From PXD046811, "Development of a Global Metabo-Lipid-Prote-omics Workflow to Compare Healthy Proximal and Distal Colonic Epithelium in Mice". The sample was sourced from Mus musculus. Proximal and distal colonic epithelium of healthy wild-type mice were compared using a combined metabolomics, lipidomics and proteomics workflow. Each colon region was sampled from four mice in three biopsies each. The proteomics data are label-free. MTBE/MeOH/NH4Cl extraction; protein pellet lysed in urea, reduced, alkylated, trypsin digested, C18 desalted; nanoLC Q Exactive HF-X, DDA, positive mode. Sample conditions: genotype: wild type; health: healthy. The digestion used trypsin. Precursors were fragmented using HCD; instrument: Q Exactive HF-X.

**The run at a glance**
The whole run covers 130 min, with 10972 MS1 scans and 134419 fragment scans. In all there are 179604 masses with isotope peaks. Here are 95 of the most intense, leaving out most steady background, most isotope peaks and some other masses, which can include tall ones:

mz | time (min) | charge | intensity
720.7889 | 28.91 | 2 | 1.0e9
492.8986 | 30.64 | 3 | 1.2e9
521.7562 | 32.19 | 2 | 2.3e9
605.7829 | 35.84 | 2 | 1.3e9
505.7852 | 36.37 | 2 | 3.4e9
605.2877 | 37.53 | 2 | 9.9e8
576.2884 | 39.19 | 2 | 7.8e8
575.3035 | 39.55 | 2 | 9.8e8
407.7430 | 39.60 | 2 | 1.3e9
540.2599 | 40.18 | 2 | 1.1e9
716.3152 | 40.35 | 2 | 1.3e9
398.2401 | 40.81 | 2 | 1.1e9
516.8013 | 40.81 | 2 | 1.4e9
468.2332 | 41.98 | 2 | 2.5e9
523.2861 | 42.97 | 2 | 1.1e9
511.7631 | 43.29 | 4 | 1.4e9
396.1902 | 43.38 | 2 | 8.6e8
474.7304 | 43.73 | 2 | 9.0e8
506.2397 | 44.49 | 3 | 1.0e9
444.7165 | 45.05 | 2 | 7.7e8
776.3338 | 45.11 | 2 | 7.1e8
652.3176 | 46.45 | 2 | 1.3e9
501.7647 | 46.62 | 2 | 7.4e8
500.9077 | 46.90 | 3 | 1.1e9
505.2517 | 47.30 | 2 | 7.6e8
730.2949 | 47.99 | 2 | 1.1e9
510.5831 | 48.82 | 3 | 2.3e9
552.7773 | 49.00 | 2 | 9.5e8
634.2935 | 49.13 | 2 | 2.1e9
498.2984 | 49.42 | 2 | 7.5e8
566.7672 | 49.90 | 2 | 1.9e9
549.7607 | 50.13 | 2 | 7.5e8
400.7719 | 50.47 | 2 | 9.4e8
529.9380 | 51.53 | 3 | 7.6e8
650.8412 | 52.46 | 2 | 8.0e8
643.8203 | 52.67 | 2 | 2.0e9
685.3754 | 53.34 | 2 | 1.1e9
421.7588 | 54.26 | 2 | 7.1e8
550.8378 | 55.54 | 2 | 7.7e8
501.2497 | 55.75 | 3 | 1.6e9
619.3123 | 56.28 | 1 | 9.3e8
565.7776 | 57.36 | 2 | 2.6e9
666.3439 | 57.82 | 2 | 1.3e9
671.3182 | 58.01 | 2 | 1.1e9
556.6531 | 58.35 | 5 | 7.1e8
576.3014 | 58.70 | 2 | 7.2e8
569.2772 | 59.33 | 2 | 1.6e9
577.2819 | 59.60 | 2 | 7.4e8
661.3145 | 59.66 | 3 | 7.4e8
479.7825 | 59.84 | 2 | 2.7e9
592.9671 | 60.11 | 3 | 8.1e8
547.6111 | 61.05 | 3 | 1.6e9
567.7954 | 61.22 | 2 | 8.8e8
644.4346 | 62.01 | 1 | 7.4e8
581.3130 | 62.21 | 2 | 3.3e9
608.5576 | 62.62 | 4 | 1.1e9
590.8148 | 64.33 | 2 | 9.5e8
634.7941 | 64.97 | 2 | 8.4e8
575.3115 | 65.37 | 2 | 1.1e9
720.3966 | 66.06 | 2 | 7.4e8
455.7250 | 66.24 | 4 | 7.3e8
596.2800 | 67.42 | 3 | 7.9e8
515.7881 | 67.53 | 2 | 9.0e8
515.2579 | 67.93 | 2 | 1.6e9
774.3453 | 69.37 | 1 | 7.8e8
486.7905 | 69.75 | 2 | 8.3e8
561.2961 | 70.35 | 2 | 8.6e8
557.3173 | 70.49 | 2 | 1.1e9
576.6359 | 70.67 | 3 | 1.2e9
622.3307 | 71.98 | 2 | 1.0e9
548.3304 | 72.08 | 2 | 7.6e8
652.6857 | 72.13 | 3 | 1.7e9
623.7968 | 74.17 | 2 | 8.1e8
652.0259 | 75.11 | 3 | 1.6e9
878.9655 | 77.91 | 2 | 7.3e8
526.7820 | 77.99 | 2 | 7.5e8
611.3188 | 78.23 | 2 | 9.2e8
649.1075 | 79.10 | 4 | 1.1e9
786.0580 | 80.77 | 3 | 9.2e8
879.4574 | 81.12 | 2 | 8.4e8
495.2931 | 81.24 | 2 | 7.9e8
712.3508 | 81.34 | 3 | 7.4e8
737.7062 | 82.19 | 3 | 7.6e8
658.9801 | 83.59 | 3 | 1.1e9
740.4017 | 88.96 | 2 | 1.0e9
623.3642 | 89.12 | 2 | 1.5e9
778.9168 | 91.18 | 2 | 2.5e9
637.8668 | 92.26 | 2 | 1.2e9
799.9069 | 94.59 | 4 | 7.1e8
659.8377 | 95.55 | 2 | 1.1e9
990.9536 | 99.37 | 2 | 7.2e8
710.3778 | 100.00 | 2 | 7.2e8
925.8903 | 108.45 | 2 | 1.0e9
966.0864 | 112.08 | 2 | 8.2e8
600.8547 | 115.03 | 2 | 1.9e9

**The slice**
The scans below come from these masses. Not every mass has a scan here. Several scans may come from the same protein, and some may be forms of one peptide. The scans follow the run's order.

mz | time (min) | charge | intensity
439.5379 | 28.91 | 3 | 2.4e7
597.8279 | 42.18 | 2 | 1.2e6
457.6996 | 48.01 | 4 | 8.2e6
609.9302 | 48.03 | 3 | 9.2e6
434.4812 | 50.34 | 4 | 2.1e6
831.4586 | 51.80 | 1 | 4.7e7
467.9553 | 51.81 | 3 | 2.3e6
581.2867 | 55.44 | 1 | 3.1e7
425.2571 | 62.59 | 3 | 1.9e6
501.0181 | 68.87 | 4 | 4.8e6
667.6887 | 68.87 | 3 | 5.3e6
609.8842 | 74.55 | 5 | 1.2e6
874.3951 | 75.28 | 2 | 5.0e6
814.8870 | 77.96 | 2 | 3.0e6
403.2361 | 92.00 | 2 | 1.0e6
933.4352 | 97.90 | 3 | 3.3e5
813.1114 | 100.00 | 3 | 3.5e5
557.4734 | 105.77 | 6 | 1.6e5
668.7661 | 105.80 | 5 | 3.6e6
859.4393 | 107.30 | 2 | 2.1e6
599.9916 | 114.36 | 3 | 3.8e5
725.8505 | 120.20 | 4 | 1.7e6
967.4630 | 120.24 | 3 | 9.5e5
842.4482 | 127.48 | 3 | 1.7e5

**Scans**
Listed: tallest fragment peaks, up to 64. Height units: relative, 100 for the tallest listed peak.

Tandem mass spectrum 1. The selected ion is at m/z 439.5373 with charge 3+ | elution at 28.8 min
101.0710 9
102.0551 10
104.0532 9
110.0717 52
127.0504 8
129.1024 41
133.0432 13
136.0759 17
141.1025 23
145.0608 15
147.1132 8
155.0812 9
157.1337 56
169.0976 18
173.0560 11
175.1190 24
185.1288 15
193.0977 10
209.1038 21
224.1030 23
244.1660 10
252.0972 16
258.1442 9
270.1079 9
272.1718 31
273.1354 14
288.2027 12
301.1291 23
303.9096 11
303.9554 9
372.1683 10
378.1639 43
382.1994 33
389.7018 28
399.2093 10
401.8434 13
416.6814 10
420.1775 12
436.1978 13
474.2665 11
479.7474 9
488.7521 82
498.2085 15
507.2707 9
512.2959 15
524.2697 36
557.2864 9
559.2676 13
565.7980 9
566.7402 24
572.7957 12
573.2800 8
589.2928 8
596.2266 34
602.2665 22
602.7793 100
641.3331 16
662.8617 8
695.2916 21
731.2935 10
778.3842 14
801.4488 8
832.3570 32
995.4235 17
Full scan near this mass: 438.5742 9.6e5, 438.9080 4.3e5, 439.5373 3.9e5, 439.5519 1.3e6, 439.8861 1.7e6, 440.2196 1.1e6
Top candidate: LAHYHVC(+57.02)C(+57.02)TR (near certain)
Source protein: Bifunctional UDP-N-acetylglucosamine 2-epimerase/N-acetylmannosamine kinase (Gne, Q91WG8)
Fragment annotation: 110.0717 [immonium H], 133.0432 [immonium C(cam)], 136.0759 [immonium Y], 157.1337 [a2], 175.1190 [y1], 185.1288 [b2], 372.1683 [internal AHY], 378.1639 [y8+++], 401.8434 [y9+++], 416.6814 [y6++], 436.1978 [y3], 498.2085 [y7++], 566.7402 [y8++], 596.2266 [y4], 602.2665 [y9++], 695.2916 [y5], 832.3570 [y6], 995.4235 [y7]
Looks chimeric with: DGPAPTHELSHR/3 at m/z 439.55, with 173.0560 [b2], 270.1079 [b3], 399.2093 [y3], 512.2959 [y4], 641.3331 [y5]

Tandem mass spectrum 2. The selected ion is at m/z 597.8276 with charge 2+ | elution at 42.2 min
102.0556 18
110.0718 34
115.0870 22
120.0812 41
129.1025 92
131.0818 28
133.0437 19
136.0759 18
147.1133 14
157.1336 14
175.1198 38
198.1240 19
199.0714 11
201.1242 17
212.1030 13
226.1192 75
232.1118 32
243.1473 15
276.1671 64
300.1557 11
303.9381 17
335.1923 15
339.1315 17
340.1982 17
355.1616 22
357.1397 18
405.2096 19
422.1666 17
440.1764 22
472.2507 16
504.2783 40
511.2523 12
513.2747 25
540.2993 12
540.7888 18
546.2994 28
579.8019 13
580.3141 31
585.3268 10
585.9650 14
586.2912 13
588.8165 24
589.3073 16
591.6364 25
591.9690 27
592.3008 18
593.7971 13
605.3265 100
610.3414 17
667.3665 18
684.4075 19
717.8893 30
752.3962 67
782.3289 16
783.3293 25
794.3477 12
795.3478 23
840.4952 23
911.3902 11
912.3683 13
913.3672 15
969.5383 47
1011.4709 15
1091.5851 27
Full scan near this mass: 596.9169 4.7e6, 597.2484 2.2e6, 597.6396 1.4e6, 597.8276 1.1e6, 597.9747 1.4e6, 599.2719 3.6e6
Top candidate: PQEGVVLHSTK (near certain)
Source protein: Bifunctional UDP-N-acetylglucosamine 2-epimerase/N-acetylmannosamine kinase (Gne, Q91WG8)
Fragment annotation: 102.0556 [immonium E], 110.0718 [immonium H], 129.1025 [y1-H2O], 147.1133 [y1], 198.1240 [a2], 226.1192 [b2], 335.1923 [y3], 355.1616 [b3], 472.2507 [y4], 511.2523 [b5], 540.2993 [y10-H2O++], 540.7888 [y10-NH3++], 684.4075 [y6], 840.4952 [y8], 969.5383 [y9]

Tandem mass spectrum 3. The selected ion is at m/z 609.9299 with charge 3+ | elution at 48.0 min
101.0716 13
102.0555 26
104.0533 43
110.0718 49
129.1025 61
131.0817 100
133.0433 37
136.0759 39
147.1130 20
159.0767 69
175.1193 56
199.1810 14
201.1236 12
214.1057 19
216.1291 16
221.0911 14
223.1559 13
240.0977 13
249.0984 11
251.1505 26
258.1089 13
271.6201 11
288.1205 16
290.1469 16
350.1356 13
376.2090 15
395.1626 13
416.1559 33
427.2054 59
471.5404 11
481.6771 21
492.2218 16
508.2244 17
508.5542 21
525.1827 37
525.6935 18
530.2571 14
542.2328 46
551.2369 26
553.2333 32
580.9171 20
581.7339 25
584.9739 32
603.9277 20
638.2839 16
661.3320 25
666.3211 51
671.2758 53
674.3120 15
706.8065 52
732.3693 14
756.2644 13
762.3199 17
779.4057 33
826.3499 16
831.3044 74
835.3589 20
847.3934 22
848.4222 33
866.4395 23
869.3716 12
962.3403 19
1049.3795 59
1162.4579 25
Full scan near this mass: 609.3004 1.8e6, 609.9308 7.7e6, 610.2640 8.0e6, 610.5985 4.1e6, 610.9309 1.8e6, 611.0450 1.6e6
Top candidate: SAEQHLISMC(+57.02)EDHDR (near certain)
Source protein: Bifunctional UDP-N-acetylglucosamine 2-epimerase/N-acetylmannosamine kinase (Gne, Q91WG8)
Fragment annotation: 101.0716 [immonium Q], 102.0555 [immonium E], 104.0533 [immonium M], 110.0718 [immonium H], 131.0817 [a2], 133.0433 [immonium C(cam)], 159.0767 [b2], 175.1193 [y1], 201.1236 [internal IS], 214.1057 [y3++], 223.1559 [internal HL-CO], 240.0977 [internal EQ-H2O], 251.1505 [internal HL], 258.1089 [internal EQ], 271.6201 [y4++], 288.1205 [b3], 290.1469 [y2], 416.1559 [y6++], 427.2054 [y3], 481.6771 [y7++], 542.2328 [y4], 553.2333 [b5], 580.9171 [y14+++], 581.7339 [y9++], 603.9277 [p-H2O+++], 638.2839 [y10++], 666.3211 [b6], 671.2758 [y5], 706.8065 [y11++], 762.3199 [y12-NH3++], 779.4057 [b7], 826.3499 [y13-H2O++], 831.3044 [y6], 835.3589 [y13++], 848.4222 [b8-H2O], 866.4395 [b8], 962.3403 [y7], 1049.3795 [y8], 1162.4579 [y9]

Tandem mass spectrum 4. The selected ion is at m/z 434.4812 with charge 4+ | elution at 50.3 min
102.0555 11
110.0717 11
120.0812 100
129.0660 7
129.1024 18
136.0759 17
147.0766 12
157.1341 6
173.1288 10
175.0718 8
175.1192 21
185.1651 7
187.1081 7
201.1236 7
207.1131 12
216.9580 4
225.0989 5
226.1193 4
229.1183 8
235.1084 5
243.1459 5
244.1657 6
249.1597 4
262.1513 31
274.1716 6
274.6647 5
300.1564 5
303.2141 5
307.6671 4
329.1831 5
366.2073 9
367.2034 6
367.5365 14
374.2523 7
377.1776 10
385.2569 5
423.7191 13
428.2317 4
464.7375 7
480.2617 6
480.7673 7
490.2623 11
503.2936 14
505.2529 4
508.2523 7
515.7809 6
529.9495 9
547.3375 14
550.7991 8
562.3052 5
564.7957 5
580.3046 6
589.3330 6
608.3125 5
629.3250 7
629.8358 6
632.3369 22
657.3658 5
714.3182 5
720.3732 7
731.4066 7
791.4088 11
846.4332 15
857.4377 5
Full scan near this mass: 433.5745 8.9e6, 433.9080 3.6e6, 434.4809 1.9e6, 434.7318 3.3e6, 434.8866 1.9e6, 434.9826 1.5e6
Top candidate: FSNKVEAIDVEEAKR (near certain)
Source protein: DNA replication licensing factor MCM4 (Mcm4, P49717)
Fragment annotation: 102.0555 [immonium E], 120.0812 [immonium F], 175.1192 [y1], 201.1236 [internal VE-CO], 207.1131 [a2], 229.1183 [internal VE], 235.1084 [b2], 243.1459 [y4-H2O++], 300.1564 [internal VEA], 303.2141 [y2], 307.6671 [y5-H2O++], 329.1831 [internal EAK], 366.2073 [y6++], 374.2523 [y3], 423.7191 [y7++], 480.2617 [y8++], 503.2936 [y4], 515.7809 [y9++], 529.9495 [y14+++], 580.3046 [y10++], 629.8358 [y11++], 632.3369 [y5], 731.4066 [y6], 846.4332 [y7]

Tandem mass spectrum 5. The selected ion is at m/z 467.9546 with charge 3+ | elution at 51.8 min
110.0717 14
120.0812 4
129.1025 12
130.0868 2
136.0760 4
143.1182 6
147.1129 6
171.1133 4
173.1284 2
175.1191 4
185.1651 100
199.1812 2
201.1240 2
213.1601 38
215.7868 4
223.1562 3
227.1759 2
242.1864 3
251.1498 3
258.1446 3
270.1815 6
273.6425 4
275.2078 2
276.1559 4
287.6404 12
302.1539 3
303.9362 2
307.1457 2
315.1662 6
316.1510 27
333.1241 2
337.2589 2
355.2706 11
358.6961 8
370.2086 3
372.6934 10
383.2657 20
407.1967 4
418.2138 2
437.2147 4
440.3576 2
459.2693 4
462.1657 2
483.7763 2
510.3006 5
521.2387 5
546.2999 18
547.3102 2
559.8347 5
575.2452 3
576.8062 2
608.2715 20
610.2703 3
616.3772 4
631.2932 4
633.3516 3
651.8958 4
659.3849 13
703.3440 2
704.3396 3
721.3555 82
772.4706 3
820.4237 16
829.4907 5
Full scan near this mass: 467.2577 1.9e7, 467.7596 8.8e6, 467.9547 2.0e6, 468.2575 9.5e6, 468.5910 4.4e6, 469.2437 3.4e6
Top candidate: VAIVSMKGEIVKK (very likely)
Source protein: Bifunctional UDP-N-acetylglucosamine 2-epimerase/N-acetylmannosamine kinase (Gne, Q91WG8)
Fragment annotation: 129.1025 [y1-H2O], 130.0868 [y1-NH3], 143.1182 [a2], 147.1129 [y1], 171.1133 [b2], 275.2078 [y2], 355.2706 [a4], 383.2657 [b4], 510.3006 [y9++], 559.8347 [y10++], 616.3772 [y11++], 651.8958 [y12++]
Looks chimeric with: HLADHGLLSGVQR/3 at m/z 468.26, with 175.1191 [y1], 251.1498 [b2], 437.2147 [b4], 459.2693 [y4], 546.2999 [y5], 631.2932 [b6], 659.3849 [y6], 772.4706 [y7], 829.4907 [y8]

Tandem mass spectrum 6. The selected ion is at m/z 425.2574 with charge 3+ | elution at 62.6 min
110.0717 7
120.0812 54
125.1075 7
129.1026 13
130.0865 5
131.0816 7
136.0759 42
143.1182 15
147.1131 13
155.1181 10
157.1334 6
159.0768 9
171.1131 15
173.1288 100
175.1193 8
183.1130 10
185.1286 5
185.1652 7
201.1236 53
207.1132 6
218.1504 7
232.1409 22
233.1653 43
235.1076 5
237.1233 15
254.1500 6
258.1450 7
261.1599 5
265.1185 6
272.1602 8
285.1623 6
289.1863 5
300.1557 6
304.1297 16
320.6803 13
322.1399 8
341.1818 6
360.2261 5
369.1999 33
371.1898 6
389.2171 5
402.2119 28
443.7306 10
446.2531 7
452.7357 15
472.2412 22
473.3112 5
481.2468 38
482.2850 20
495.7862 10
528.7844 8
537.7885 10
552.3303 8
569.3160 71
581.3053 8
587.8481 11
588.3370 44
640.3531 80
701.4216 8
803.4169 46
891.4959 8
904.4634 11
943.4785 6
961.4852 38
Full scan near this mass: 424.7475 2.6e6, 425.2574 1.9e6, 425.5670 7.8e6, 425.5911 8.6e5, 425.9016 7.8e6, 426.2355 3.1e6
Compared with scan 5, the neutral mass is about 128.09 Da lighter. Shared peaks include scan 5's b2 and y1. Moved by the same mass, divided by the ion's charge: scan 5's y9++ to 446.2531 (y8++ here), y10++ to 495.7862 (y9++ here), y11++ to 552.3303 (y10++ here), y12++ to 587.8481 (y11++ here).
Top candidate: VAIVSMKGEIVK (very likely)
Source protein: Bifunctional UDP-N-acetylglucosamine 2-epimerase/N-acetylmannosamine kinase (Gne, Q91WG8)
Fragment annotation: 129.1026 [y1-H2O], 130.0865 [y1-NH3], 143.1182 [a2], 147.1131 [y1], 171.1131 [b2], 446.2531 [y8++], 495.7862 [y9++], 552.3303 [y10++], 587.8481 [y11++], 891.4959 [y8]
Looks chimeric with: FIDIAAAK/2 at m/z 424.75, with 218.1504 [y2], 261.1599 [b2], 289.1863 [y3], 360.2261 [y4], 473.3112 [y5], 588.3370 [y6], 701.4216 [y7]

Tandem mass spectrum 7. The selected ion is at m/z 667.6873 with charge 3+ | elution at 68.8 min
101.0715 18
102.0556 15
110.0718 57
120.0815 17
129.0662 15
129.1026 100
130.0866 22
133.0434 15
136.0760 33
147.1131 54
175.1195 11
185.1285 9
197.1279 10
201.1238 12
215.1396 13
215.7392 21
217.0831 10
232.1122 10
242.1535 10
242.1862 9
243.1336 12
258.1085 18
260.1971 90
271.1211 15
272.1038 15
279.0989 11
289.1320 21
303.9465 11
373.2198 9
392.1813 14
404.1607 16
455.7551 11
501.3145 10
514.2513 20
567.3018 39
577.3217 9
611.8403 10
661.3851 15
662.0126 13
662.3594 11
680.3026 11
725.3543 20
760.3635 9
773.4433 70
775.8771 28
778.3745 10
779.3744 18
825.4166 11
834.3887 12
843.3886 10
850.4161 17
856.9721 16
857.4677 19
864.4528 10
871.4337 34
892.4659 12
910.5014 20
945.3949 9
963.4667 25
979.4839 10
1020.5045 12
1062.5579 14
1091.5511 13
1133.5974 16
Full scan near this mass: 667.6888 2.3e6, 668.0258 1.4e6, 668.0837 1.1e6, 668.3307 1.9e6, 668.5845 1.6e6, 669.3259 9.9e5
Top candidate: C(+57.02)KDYIVALQHPVTTDIK (near certain)
Source protein: Bifunctional UDP-N-acetylglucosamine 2-epimerase/N-acetylmannosamine kinase (Gne, Q91WG8)
Fragment annotation: 101.0715 [immonium Q], 110.0718 [immonium H], 129.1026 [y1-H2O], 130.0866 [y1-NH3], 133.0434 [a1], 136.0760 [immonium Y], 147.1131 [y1], 185.1285 [internal AL], 197.1279 [internal PV], 201.1238 [internal VT], 217.0831 [internal TD], 242.1862 [y2-H2O], 260.1971 [y2], 271.1211 [b2-H2O], 272.1038 [b2-NH3], 279.0989 [internal DY], 289.1320 [b2], 392.1813 [internal DYI], 404.1607 [b3], 455.7551 [y8++], 514.2513 [internal PVTTD], 577.3217 [y5], 611.8403 [y11++], 661.3851 [y12++], 662.0126 [p-NH3+++], 680.3026 [b5], 773.4433 [y7], 779.3744 [b6], 850.4161 [b7], 856.9721 [y15++], 857.4677 [y15++ iso1], 871.4337 [b15++], 910.5014 [y8], 1091.5511 [b9]

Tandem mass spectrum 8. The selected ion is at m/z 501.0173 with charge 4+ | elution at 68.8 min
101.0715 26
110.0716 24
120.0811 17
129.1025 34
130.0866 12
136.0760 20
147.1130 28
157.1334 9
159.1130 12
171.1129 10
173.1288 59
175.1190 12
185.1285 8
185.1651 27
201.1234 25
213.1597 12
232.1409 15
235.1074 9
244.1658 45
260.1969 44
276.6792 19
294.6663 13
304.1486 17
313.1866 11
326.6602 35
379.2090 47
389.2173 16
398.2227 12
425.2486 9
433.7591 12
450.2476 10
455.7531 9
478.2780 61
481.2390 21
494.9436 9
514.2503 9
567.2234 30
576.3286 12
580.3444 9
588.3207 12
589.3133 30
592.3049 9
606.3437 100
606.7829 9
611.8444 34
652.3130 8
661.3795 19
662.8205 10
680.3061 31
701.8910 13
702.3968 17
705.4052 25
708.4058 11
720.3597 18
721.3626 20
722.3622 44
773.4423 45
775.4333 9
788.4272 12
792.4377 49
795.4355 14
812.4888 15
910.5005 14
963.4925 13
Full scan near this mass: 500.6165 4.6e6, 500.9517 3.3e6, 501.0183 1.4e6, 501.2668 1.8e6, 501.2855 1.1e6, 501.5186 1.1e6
Same neutral mass as scan 7, in a different charge state and at about the same time. The peaks in common include scan 7's b5, y1, y2, y7, y8, y8++, y11++ and y12++.
Top candidate: C(+57.02)KDYIVALQHPVTTDIK (near certain)
Source protein: Bifunctional UDP-N-acetylglucosamine 2-epimerase/N-acetylmannosamine kinase (Gne, Q91WG8)
Fragment annotation: 101.0715 [immonium Q], 110.0716 [immonium H], 129.1025 [y1-H2O], 130.0866 [y1-NH3], 136.0760 [immonium Y], 147.1130 [y1], 260.1969 [y2], 450.2476 [internal ALQH], 455.7531 [y8++], 514.2503 [internal PVTTD], 567.2234 [b4], 576.3286 [y10++], 611.8444 [y11++], 652.3130 [a5], 661.3795 [y12++], 680.3061 [b5], 773.4423 [y7], 910.5005 [y8], 963.4925 [b8]
Looks chimeric with: PSKGPLQSVQVFGR/3 at m/z 500.62, with 175.1190 [y1], 232.1409 [y2], 313.1866 [b3], 379.2090 [y3], 478.2780 [y4], 580.3444 [b6], 705.4052 [y6], 708.4058 [b7], 792.4377 [y7], 795.4355 [b8]

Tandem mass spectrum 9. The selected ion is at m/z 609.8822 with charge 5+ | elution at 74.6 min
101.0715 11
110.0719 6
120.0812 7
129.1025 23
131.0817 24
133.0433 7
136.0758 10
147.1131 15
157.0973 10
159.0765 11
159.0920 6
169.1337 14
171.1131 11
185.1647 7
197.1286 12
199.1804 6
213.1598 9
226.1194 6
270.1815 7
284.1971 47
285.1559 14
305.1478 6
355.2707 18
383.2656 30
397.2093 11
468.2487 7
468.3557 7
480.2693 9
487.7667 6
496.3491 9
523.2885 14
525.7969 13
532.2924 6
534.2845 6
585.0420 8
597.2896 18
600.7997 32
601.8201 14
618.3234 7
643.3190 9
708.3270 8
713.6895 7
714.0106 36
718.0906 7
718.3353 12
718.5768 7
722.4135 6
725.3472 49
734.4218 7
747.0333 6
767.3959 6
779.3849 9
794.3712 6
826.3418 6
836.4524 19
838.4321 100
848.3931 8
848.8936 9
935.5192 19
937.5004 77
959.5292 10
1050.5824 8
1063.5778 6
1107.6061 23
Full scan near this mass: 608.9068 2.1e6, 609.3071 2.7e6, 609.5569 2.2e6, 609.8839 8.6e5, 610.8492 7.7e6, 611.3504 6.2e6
Top candidate: SAEQHLISMC(+57.02)EDHDRILLAGC(+57.02)PSYDK (toss-up)
Source protein: Bifunctional UDP-N-acetylglucosamine 2-epimerase/N-acetylmannosamine kinase (Gne, Q91WG8), if the peptide is right
Fragment annotation: 101.0715 [immonium Q], 110.0719 [immonium H], 129.1025 [y1-H2O], 131.0817 [a2], 133.0433 [immonium C(cam)], 136.0758 [immonium Y], 147.1131 [y1], 159.0765 [b2], 305.1478 [y5++], 826.3418 [y7]
Looks chimeric with: LGIVLQEASYK/2 at m/z 610.85, with 171.1131 [b2], 284.1971 [b3], 383.2656 [b4], 397.2093 [y3], 468.2487 [y4], 496.3491 [b5], 597.2896 [y5], 725.3472 [y6], 838.4321 [y7], 937.5004 [y8], 1050.5824 [y9], 1107.6061 [y10]

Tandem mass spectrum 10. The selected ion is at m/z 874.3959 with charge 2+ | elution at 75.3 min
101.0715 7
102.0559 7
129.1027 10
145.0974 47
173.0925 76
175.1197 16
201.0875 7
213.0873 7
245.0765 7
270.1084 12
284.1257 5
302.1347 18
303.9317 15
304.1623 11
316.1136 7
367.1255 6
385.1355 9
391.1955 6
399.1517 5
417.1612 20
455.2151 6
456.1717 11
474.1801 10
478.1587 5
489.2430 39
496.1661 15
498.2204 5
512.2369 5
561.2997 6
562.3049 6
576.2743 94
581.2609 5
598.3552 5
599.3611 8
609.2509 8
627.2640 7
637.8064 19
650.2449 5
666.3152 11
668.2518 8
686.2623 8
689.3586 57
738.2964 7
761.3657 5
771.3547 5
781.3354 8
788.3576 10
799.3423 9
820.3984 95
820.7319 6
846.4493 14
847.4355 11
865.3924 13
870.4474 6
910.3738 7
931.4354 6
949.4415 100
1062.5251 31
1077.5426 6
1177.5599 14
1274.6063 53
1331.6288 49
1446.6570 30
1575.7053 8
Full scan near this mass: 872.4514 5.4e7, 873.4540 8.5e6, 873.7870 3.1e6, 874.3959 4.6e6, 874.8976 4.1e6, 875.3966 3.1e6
Top candidate: TAEDGPDLEMLSGQER (near certain)
Source protein: Peptidyl-prolyl cis-trans isomerase FKBP8 (Fkbp8, O35465)
Fragment annotation: 101.0715 [immonium Q], 102.0559 [immonium E], 145.0974 [a2], 173.0925 [b2], 175.1197 [y1], 201.0875 [internal AE], 213.0873 [internal PD], 245.0765 [internal ED], 270.1084 [internal DGP], 284.1257 [b3-H2O], 302.1347 [b3], 304.1623 [y2], 316.1136 [internal AED], 385.1355 [internal DGPD], 399.1517 [b4-H2O], 417.1612 [b4], 455.2151 [internal PDLE], 456.1717 [b5-H2O], 474.1801 [b5], 489.2430 [y4], 576.2743 [y5], 637.8064 [y11++], 666.3152 [y12++], 668.2518 [b7-H2O], 686.2623 [b7], 689.3586 [y6], 771.3547 [a8], 781.3354 [b8-H2O], 788.3576 [y14++], 799.3423 [b8], 820.3984 [y7], 865.3924 [p-H2O++], 910.3738 [b9-H2O], 931.4354 [y8-H2O], 949.4415 [y8], 1062.5251 [y9], 1177.5599 [y10], 1274.6063 [y11], 1331.6288 [y12], 1446.6570 [y13], 1575.7053 [y14]

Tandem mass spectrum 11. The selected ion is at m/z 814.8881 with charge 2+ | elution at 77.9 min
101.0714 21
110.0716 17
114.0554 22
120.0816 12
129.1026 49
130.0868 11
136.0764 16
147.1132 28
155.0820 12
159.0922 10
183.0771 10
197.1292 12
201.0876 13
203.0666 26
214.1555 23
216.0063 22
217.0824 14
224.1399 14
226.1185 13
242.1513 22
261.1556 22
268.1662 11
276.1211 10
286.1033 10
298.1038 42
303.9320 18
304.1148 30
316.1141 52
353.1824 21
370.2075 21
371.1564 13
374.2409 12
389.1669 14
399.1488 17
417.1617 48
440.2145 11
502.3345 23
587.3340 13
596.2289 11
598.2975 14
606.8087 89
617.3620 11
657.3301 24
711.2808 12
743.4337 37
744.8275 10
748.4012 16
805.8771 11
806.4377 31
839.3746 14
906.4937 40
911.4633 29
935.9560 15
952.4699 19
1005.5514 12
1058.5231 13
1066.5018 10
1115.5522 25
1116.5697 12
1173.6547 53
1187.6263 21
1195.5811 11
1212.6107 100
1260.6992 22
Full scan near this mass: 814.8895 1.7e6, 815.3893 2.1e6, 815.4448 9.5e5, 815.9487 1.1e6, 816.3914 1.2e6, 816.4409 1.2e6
Top candidate: (+42.01)-ASDTPGFYMDKLNK (near certain)
Source protein: Interferon-induced, double-stranded RNA-activated protein kinase (Eif2ak2, Q03963)
Fragment annotation: 114.0554 [b1], 120.0816 [immonium F], 129.1026 [y1-H2O], 130.0868 [y1-NH3], 136.0764 [immonium Y], 147.1132 [y1], 155.0820 [internal PG], 183.0771 [b2-H2O], 201.0876 [b2], 203.0666 [internal SD], 217.0824 [internal DT], 261.1556 [y2], 286.1033 [internal SDT-H2O], 298.1038 [b3-H2O], 304.1148 [internal SDT], 316.1141 [b3], 371.1564 [internal DTPG], 374.2409 [y3], 389.1669 [a4], 399.1488 [b4-H2O], 417.1617 [b4], 502.3345 [y4], 598.2975 [y10-NH3++], 606.8087 [y10++], 617.3620 [y5], 657.3301 [y11++], 711.2808 [internal PGFYMD], 748.4012 [y6], 805.8771 [p-H2O++], 911.4633 [y7], 1058.5231 [y8], 1115.5522 [y9], 1195.5811 [y10-NH3], 1212.6107 [y10]
Looks chimeric with: QLQSPAVYPVALSEK/2 at m/z 815.45, with 242.1513 [b2], 370.2075 [b3], 743.4337 [y7], 906.4937 [y8], 1173.6547 [y11]

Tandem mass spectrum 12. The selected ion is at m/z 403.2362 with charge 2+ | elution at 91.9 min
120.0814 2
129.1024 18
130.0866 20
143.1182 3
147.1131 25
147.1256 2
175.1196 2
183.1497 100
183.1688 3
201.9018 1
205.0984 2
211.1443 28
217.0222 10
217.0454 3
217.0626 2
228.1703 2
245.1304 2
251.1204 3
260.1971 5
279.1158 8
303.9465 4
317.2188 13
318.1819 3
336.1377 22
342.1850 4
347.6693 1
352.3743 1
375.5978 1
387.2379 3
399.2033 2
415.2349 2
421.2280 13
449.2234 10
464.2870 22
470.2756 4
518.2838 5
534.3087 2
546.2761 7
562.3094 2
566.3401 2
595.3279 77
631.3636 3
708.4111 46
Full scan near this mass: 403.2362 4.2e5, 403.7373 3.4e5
Top candidate: PIMFGIK (near certain)
Source protein: Bifunctional UDP-N-acetylglucosamine 2-epimerase/N-acetylmannosamine kinase (Gne, Q91WG8)
Fragment annotation: 120.0814 [immonium F], 129.1024 [y1-H2O], 130.0866 [y1-NH3], 147.1131 [y1], 183.1497 [a2], 205.0984 [internal FG], 211.1443 [b2], 245.1304 [internal IM], 251.1204 [internal MF-CO], 260.1971 [y2], 279.1158 [internal MF], 317.2188 [y3], 318.1819 [internal FGI], 336.1377 [internal MFG], 342.1850 [b3], 449.2234 [internal IMFG], 464.2870 [y4], 518.2838 [a5], 546.2761 [b5], 595.3279 [y5], 708.4111 [y6]

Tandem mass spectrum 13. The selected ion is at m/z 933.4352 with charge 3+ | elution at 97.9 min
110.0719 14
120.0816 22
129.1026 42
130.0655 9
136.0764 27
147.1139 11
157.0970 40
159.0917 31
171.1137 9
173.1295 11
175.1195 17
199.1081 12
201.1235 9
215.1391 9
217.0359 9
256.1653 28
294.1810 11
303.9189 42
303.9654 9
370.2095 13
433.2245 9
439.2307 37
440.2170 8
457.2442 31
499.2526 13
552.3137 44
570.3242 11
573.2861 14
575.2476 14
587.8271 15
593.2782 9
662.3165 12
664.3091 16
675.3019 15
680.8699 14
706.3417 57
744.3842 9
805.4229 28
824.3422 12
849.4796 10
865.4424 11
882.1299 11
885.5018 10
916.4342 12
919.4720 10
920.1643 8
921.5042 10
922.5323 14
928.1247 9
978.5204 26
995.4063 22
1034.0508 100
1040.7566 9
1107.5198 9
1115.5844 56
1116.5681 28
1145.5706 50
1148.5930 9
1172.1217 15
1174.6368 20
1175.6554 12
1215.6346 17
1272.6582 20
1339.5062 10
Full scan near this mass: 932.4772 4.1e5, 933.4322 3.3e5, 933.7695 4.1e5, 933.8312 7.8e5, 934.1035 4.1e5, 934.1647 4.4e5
Top candidate: TPLSDTLHLPVWVDNDGNC(+57.02)AAM(+15.99)AER (very likely)
Source protein: Bifunctional UDP-N-acetylglucosamine 2-epimerase/N-acetylmannosamine kinase (Gne, Q91WG8)
Fragment annotation: 110.0719 [immonium H], 159.0917 [immonium W], 171.1137 [a2], 175.1195 [y1], 199.1081 [b2], 294.1810 [b3-H2O], 433.2245 [b8++], 587.8271 [b11++], 593.2782 [y5], 664.3091 [y6], 680.8699 [b12++], 824.3422 [y7], 865.4424 [b8], 978.5204 [b9], 995.4063 [y9], 1174.6368 [b11], 1339.5062 [y12]

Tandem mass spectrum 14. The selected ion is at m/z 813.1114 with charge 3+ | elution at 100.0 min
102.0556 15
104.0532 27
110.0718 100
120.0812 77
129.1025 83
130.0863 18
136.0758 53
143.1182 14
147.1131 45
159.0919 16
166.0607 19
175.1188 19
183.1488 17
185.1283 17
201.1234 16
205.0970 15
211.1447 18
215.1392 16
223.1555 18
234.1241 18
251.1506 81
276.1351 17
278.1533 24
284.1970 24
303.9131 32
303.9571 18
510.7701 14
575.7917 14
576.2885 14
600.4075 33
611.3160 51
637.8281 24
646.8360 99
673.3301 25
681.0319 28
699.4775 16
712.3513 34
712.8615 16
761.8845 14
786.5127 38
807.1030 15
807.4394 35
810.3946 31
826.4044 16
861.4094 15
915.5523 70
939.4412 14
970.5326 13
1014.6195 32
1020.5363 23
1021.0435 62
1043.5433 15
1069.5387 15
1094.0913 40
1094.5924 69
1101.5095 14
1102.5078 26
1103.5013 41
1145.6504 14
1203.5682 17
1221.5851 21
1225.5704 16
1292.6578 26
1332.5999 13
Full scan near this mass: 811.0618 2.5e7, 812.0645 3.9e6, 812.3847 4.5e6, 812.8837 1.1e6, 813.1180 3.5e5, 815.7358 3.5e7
Top candidate: LHTIVRGEDEAAMVESVGLALVK (very likely)
Source protein: Bifunctional UDP-N-acetylglucosamine 2-epimerase/N-acetylmannosamine kinase (Gne, Q91WG8)
Fragment annotation: 102.0556 [immonium E], 104.0532 [immonium M], 110.0718 [immonium H], 129.1025 [y1-H2O], 130.0863 [y1-NH3], 147.1131 [y1], 185.1283 [internal LA], 215.1392 [internal TI], 223.1555 [a2], 251.1506 [b2], 284.1970 [internal ALV], 575.7917 [b10++], 576.2885 [b10++ iso1], 600.4075 [y6], 611.3160 [b11++], 637.8281 [b12-H2O++], 646.8360 [b12++], 699.4775 [y7], 712.3513 [b13++], 761.8845 [b14++], 786.5127 [y8], 807.1030 [p-H2O+++], 807.4394 [p-NH3+++], 826.4044 [b15++], 861.4094 [b16-NH3++], 915.5523 [y9], 1014.6195 [y10], 1094.0913 [y21++], 1094.5924 [y21++ iso1], 1145.6504 [y11], 1292.6578 [b12]

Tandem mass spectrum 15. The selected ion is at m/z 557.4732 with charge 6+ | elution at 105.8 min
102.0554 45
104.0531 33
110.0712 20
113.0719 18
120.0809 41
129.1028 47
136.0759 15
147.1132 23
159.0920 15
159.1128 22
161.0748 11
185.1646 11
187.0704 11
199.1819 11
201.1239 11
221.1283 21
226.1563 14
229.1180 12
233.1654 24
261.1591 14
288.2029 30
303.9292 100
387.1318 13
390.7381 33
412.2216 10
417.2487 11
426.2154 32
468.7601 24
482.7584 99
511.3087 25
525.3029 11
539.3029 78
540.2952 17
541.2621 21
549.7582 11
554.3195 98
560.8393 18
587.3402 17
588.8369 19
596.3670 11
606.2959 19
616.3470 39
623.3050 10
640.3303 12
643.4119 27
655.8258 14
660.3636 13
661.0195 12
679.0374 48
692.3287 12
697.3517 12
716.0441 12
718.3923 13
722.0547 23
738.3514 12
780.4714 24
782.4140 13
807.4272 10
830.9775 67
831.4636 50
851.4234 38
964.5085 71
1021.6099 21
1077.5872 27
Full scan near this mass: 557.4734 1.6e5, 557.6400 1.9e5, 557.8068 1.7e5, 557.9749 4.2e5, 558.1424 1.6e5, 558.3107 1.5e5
Top candidate: KLHDEDLLLVEGMSVPKDEAVGALHLIQAAK (near certain)
Source protein: Bifunctional UDP-N-acetylglucosamine 2-epimerase/N-acetylmannosamine kinase (Gne, Q91WG8)
Fragment annotation: 102.0554 [immonium E], 104.0531 [immonium M], 110.0712 [immonium H], 129.1028 [y1-H2O], 147.1132 [y1], 187.0704 [internal EG], 201.1239 [y2-NH3], 226.1563 [internal PK], 229.1180 [internal DL], 390.7381 [y7++], 417.2487 [y4], 426.2154 [b7++], 482.7584 [b8++], 511.3087 [y10++], 539.3029 [b9++], 541.2621 [internal PKDEA], 554.3195 [y16+++], 560.8393 [y11++], 587.3402 [y17+++], 588.8369 [b10++], 596.3670 [y12++], 606.2959 [b5-NH3], 616.3470 [y18+++], 623.3050 [b5], 640.3303 [internal PKDEAV], 643.4119 [y6], 679.0374 [y20+++], 718.3923 [y14++], 722.0547 [y21+++], 738.3514 [b6], 780.4714 [y7], 830.9775 [y16++], 851.4234 [b7], 964.5085 [b8], 1021.6099 [y10], 1077.5872 [b9]

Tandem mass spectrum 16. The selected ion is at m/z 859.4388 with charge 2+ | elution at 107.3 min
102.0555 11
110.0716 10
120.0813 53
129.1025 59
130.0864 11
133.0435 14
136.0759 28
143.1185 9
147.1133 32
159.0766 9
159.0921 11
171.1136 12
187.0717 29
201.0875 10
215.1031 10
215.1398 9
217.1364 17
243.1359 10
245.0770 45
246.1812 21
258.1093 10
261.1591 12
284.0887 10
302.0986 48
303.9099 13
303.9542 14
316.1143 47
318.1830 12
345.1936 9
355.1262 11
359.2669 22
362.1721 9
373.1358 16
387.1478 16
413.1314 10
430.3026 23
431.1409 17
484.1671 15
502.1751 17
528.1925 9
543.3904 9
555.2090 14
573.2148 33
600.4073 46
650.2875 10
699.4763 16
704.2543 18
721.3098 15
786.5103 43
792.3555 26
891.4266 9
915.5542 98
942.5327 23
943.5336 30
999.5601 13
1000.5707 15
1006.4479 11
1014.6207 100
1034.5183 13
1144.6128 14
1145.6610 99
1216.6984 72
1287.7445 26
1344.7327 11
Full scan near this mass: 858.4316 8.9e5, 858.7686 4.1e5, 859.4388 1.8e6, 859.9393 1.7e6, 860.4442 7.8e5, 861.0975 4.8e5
Relative to scan 14, this peptide measures about 719.45 Da lighter. The peaks in common include scan 14's y1, y6, y7, y8, y9, y10 and y11. Shifted by that mass: scan 14's b12 to 573.2148 (b6 here).
Top candidate: GEDEAAMVESVGLALVK (near certain)
Source protein: Bifunctional UDP-N-acetylglucosamine 2-epimerase/N-acetylmannosamine kinase (Gne, Q91WG8)
Fragment annotation: 102.0555 [immonium E], 129.1025 [y1-H2O], 130.0864 [y1-NH3], 143.1185 [internal GL-CO], 147.1133 [y1], 159.0766 [a2], 171.1136 [internal GL], 187.0717 [b2], 201.0875 [internal EA], 245.0770 [internal ED], 246.1812 [y2], 284.0887 [b3-H2O], 302.0986 [b3], 316.1143 [internal DEA], 359.2669 [y3], 413.1314 [b4-H2O], 430.3026 [y4], 431.1409 [b4], 484.1671 [b5-H2O], 502.1751 [b5], 543.3904 [y5], 555.2090 [b6-H2O], 573.2148 [b6], 600.4073 [y6], 699.4763 [y7], 704.2543 [b7], 786.5103 [y8], 915.5542 [y9], 1014.6207 [y10], 1145.6610 [y11], 1216.6984 [y12], 1287.7445 [y13]

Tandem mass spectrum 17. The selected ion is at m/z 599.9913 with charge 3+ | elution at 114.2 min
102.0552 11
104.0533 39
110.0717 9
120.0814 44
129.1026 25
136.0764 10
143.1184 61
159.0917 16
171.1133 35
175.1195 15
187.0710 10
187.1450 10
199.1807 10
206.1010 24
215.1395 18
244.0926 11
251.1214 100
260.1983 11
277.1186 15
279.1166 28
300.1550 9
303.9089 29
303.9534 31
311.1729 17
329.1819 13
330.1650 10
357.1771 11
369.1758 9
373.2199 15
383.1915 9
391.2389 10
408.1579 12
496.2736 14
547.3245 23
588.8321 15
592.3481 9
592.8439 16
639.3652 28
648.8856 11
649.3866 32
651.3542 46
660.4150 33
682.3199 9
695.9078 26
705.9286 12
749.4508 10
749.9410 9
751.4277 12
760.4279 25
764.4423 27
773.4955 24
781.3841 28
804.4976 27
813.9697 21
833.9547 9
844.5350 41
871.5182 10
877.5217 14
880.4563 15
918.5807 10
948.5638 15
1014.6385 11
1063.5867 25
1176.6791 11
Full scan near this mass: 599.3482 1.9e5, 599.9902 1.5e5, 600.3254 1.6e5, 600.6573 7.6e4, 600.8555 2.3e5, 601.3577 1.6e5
Top candidate: MFELTLDALISFNKR (near certain)
Source protein: Bifunctional UDP-N-acetylglucosamine 2-epimerase/N-acetylmannosamine kinase (Gne, Q91WG8)
Fragment annotation: 102.0552 [immonium E], 104.0533 [immonium M], 120.0814 [immonium F], 175.1195 [y1], 251.1214 [a2], 279.1166 [b2], 300.1550 [internal LDA], 330.1650 [internal TLD], 408.1579 [b3], 588.8321 [y10++], 639.3652 [y11++], 651.3542 [y5], 695.9078 [y12++], 751.4277 [y13-H2O++], 760.4279 [y13++], 764.4423 [y6], 833.9547 [y14++], 877.5217 [y7], 948.5638 [y8], 1063.5867 [y9], 1176.6791 [y10]

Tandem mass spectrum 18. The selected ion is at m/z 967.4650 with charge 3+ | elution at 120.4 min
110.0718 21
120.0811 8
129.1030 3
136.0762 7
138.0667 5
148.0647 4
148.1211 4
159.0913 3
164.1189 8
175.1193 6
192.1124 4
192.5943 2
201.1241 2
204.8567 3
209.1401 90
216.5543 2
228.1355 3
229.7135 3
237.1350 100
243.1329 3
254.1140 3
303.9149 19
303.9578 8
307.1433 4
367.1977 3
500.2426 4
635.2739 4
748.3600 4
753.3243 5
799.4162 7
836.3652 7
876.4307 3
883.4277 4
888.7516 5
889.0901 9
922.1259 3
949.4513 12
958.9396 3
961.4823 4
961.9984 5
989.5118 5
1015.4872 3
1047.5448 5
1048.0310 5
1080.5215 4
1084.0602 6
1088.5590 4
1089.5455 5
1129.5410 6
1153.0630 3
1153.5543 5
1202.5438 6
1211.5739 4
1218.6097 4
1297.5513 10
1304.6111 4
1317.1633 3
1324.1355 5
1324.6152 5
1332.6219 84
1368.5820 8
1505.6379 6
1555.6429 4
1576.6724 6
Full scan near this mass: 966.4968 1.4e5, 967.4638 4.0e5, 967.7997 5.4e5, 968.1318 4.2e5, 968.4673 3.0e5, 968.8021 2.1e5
Top candidate: HVPFDQFIQLVAHAGC(+57.02)MIGNSSC(+57.02)GVR (very likely)
Source protein: Bifunctional UDP-N-acetylglucosamine 2-epimerase/N-acetylmannosamine kinase (Gne, Q91WG8)
Fragment annotation: 110.0718 [immonium H], 120.0811 [immonium F], 175.1193 [y1], 209.1401 [a2], 237.1350 [b2], 753.3243 [y14++], 836.3652 [y8], 888.7516 [y24+++], 889.0901 [y24+++ iso1], 949.4513 [y9], 958.9396 [y18++], 1015.4872 [y19++], 1080.5215 [y20-NH3++], 1153.0630 [y21++], 1153.5543 [b21-NH3++], 1297.5513 [y12], 1332.6219 [y24++], 1368.5820 [y13], 1505.6379 [y14], 1576.6724 [y15]

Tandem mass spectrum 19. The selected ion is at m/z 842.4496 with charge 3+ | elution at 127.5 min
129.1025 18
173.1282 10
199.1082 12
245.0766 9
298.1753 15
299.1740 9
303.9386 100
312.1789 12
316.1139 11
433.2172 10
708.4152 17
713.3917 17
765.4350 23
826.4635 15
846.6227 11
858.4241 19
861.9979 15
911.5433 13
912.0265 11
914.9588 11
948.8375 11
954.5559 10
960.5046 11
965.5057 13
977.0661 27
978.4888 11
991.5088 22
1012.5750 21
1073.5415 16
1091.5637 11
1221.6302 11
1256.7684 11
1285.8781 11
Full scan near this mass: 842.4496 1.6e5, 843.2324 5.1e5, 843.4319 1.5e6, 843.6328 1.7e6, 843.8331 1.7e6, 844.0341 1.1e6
Top candidate: GEDEAAMVESVGLALVKLPDVLNR (very likely)
Source protein: Bifunctional UDP-N-acetylglucosamine 2-epimerase/N-acetylmannosamine kinase (Gne, Q91WG8)
Fragment annotation: 316.1139 [internal DEA], 713.3917 [y6], 826.4635 [y7], 861.9979 [y16++], 911.5433 [y17++], 954.5559 [y8], 977.0661 [y18++], 1012.5750 [y19++]

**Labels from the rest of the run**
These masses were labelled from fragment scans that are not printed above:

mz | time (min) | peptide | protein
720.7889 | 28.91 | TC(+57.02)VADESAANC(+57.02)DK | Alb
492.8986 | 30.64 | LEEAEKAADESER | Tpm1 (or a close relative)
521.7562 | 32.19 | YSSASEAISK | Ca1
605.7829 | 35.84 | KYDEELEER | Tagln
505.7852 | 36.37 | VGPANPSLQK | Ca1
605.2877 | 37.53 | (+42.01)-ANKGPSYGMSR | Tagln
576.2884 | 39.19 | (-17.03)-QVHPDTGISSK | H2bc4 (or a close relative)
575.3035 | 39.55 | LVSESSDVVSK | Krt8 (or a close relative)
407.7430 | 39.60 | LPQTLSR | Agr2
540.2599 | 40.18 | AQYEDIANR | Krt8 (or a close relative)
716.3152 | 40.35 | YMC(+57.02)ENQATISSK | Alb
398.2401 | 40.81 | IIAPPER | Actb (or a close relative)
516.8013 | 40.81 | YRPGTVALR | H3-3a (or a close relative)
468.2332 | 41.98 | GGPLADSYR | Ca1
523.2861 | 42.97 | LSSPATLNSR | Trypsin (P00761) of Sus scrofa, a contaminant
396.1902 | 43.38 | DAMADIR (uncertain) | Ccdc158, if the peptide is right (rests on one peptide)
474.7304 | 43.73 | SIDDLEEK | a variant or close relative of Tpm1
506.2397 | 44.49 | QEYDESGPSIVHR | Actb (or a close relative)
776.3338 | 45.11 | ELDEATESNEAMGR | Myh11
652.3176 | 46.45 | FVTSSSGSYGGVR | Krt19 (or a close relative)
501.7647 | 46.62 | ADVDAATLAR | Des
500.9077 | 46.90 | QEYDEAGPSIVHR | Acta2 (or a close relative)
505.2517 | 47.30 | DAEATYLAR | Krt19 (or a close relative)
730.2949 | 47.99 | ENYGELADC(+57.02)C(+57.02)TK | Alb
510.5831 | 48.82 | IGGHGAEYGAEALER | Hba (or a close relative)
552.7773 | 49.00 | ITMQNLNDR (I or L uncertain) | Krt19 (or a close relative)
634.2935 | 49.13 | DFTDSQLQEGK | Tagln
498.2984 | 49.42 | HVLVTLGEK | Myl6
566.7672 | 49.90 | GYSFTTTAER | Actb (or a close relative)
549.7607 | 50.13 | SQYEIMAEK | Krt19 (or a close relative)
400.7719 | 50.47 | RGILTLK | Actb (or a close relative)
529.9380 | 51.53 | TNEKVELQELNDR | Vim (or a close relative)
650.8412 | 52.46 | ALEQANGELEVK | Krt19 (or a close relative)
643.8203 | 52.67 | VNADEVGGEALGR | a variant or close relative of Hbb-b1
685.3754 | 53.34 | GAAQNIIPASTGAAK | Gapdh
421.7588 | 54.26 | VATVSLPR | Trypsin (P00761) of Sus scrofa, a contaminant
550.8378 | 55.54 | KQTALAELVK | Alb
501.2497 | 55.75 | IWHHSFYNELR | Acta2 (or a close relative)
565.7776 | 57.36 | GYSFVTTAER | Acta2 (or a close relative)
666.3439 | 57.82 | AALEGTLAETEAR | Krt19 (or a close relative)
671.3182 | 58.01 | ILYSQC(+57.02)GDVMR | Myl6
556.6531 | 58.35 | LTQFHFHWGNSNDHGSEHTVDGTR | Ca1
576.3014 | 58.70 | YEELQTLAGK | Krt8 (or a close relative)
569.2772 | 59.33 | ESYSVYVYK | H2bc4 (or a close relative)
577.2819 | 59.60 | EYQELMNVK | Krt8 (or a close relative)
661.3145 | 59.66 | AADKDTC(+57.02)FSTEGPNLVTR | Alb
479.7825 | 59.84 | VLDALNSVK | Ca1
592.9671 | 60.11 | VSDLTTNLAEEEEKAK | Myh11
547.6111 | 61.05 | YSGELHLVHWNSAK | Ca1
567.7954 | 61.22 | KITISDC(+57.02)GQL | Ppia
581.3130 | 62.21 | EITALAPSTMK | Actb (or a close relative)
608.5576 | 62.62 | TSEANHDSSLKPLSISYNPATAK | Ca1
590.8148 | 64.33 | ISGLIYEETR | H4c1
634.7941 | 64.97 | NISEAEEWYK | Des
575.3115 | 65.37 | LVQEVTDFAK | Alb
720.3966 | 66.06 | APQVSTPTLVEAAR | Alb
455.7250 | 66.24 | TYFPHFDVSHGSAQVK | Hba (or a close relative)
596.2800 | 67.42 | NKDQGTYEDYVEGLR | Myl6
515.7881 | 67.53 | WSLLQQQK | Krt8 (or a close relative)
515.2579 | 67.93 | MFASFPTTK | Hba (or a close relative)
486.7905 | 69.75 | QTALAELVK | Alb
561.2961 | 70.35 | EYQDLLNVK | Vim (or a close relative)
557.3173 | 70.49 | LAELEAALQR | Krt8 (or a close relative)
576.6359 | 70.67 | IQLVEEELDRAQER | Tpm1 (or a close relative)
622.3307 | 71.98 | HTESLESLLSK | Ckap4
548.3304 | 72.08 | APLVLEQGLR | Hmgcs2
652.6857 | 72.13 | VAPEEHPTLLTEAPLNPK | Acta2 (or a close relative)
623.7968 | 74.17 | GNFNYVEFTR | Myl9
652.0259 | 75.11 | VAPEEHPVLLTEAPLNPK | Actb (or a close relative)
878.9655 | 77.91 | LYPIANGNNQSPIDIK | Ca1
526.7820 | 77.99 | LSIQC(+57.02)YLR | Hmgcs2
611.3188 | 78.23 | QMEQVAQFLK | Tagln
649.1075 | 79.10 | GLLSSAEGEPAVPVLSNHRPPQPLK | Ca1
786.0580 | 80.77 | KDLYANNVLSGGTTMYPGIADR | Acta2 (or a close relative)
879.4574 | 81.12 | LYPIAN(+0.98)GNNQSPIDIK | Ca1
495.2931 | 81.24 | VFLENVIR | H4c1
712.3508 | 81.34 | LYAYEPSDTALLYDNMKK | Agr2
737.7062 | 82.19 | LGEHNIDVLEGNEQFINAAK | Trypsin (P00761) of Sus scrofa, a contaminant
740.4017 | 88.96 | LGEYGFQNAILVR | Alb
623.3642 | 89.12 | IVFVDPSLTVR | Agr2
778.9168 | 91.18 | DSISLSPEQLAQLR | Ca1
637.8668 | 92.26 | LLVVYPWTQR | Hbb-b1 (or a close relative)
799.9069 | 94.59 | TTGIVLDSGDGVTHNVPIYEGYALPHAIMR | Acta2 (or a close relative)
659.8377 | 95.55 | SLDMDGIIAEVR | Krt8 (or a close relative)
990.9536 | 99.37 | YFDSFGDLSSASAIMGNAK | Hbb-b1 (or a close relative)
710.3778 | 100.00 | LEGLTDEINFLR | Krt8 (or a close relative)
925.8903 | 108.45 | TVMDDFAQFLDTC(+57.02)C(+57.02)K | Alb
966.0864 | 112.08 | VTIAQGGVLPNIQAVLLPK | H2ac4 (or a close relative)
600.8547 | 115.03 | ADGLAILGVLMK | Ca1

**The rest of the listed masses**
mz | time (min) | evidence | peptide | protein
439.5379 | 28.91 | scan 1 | LAHYHVC(+57.02)C(+57.02)TR | Gne
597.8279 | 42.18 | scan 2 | PQEGVVLHSTK | Gne
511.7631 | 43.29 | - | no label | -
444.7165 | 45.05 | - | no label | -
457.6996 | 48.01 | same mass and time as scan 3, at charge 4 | SAEQHLISMC(+57.02)EDHDR | Gne
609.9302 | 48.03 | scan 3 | SAEQHLISMC(+57.02)EDHDR | Gne
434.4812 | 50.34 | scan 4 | FSNKVEAIDVEEAKR | Mcm4
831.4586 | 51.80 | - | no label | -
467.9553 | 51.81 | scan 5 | VAIVSMKGEIVKK | Gne
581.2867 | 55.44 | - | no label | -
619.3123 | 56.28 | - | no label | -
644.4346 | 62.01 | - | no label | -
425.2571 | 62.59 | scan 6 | VAIVSMKGEIVK | Gne
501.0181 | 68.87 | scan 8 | C(+57.02)KDYIVALQHPVTTDIK | Gne
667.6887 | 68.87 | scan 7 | C(+57.02)KDYIVALQHPVTTDIK | Gne
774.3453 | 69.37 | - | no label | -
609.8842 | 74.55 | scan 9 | SAEQHLISMC(+57.02)EDHDRILLAGC(+57.02)PSYDK (uncertain) | Gne, if the peptide is right
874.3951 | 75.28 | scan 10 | TAEDGPDLEMLSGQER | Fkbp8
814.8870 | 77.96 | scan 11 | (+42.01)-ASDTPGFYMDKLNK | Eif2ak2
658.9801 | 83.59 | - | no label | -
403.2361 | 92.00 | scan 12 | PIMFGIK | Gne
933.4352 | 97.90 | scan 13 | TPLSDTLHLPVWVDNDGNC(+57.02)AAM(+15.99)AER | Gne
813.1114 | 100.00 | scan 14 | LHTIVRGEDEAAMVESVGLALVK | Gne
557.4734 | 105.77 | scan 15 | KLHDEDLLLVEGMSVPKDEAVGALHLIQAAK | Gne
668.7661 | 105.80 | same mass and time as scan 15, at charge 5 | KLHDEDLLLVEGMSVPKDEAVGALHLIQAAK | Gne
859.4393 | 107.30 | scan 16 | GEDEAAMVESVGLALVK | Gne
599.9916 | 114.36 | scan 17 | MFELTLDALISFNKR | Gne
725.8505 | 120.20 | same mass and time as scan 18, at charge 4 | HVPFDQFIQLVAHAGC(+57.02)MIGNSSC(+57.02)GVR | Gne
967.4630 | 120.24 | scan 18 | HVPFDQFIQLVAHAGC(+57.02)MIGNSSC(+57.02)GVR | Gne
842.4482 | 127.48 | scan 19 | GEDEAAMVESVGLALVKLPDVLNR | Gne

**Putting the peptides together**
- Scans 1, 2, 3, 5, 6, 7, 8, 12, 13, 14, 15, 16, 17, 18 and 19: 14 peptides of Bifunctional UDP-N-acetylglucosamine 2-epimerase/N-acetylmannosamine kinase (Gne, Q91WG8). These scans cover residues 27-33, 72-101, 153-177, 211-227, 232-246, 281-306, 421-433, 480-490, 502-526 and 602-632 of its 722 residues. Scan 9 may belong here too.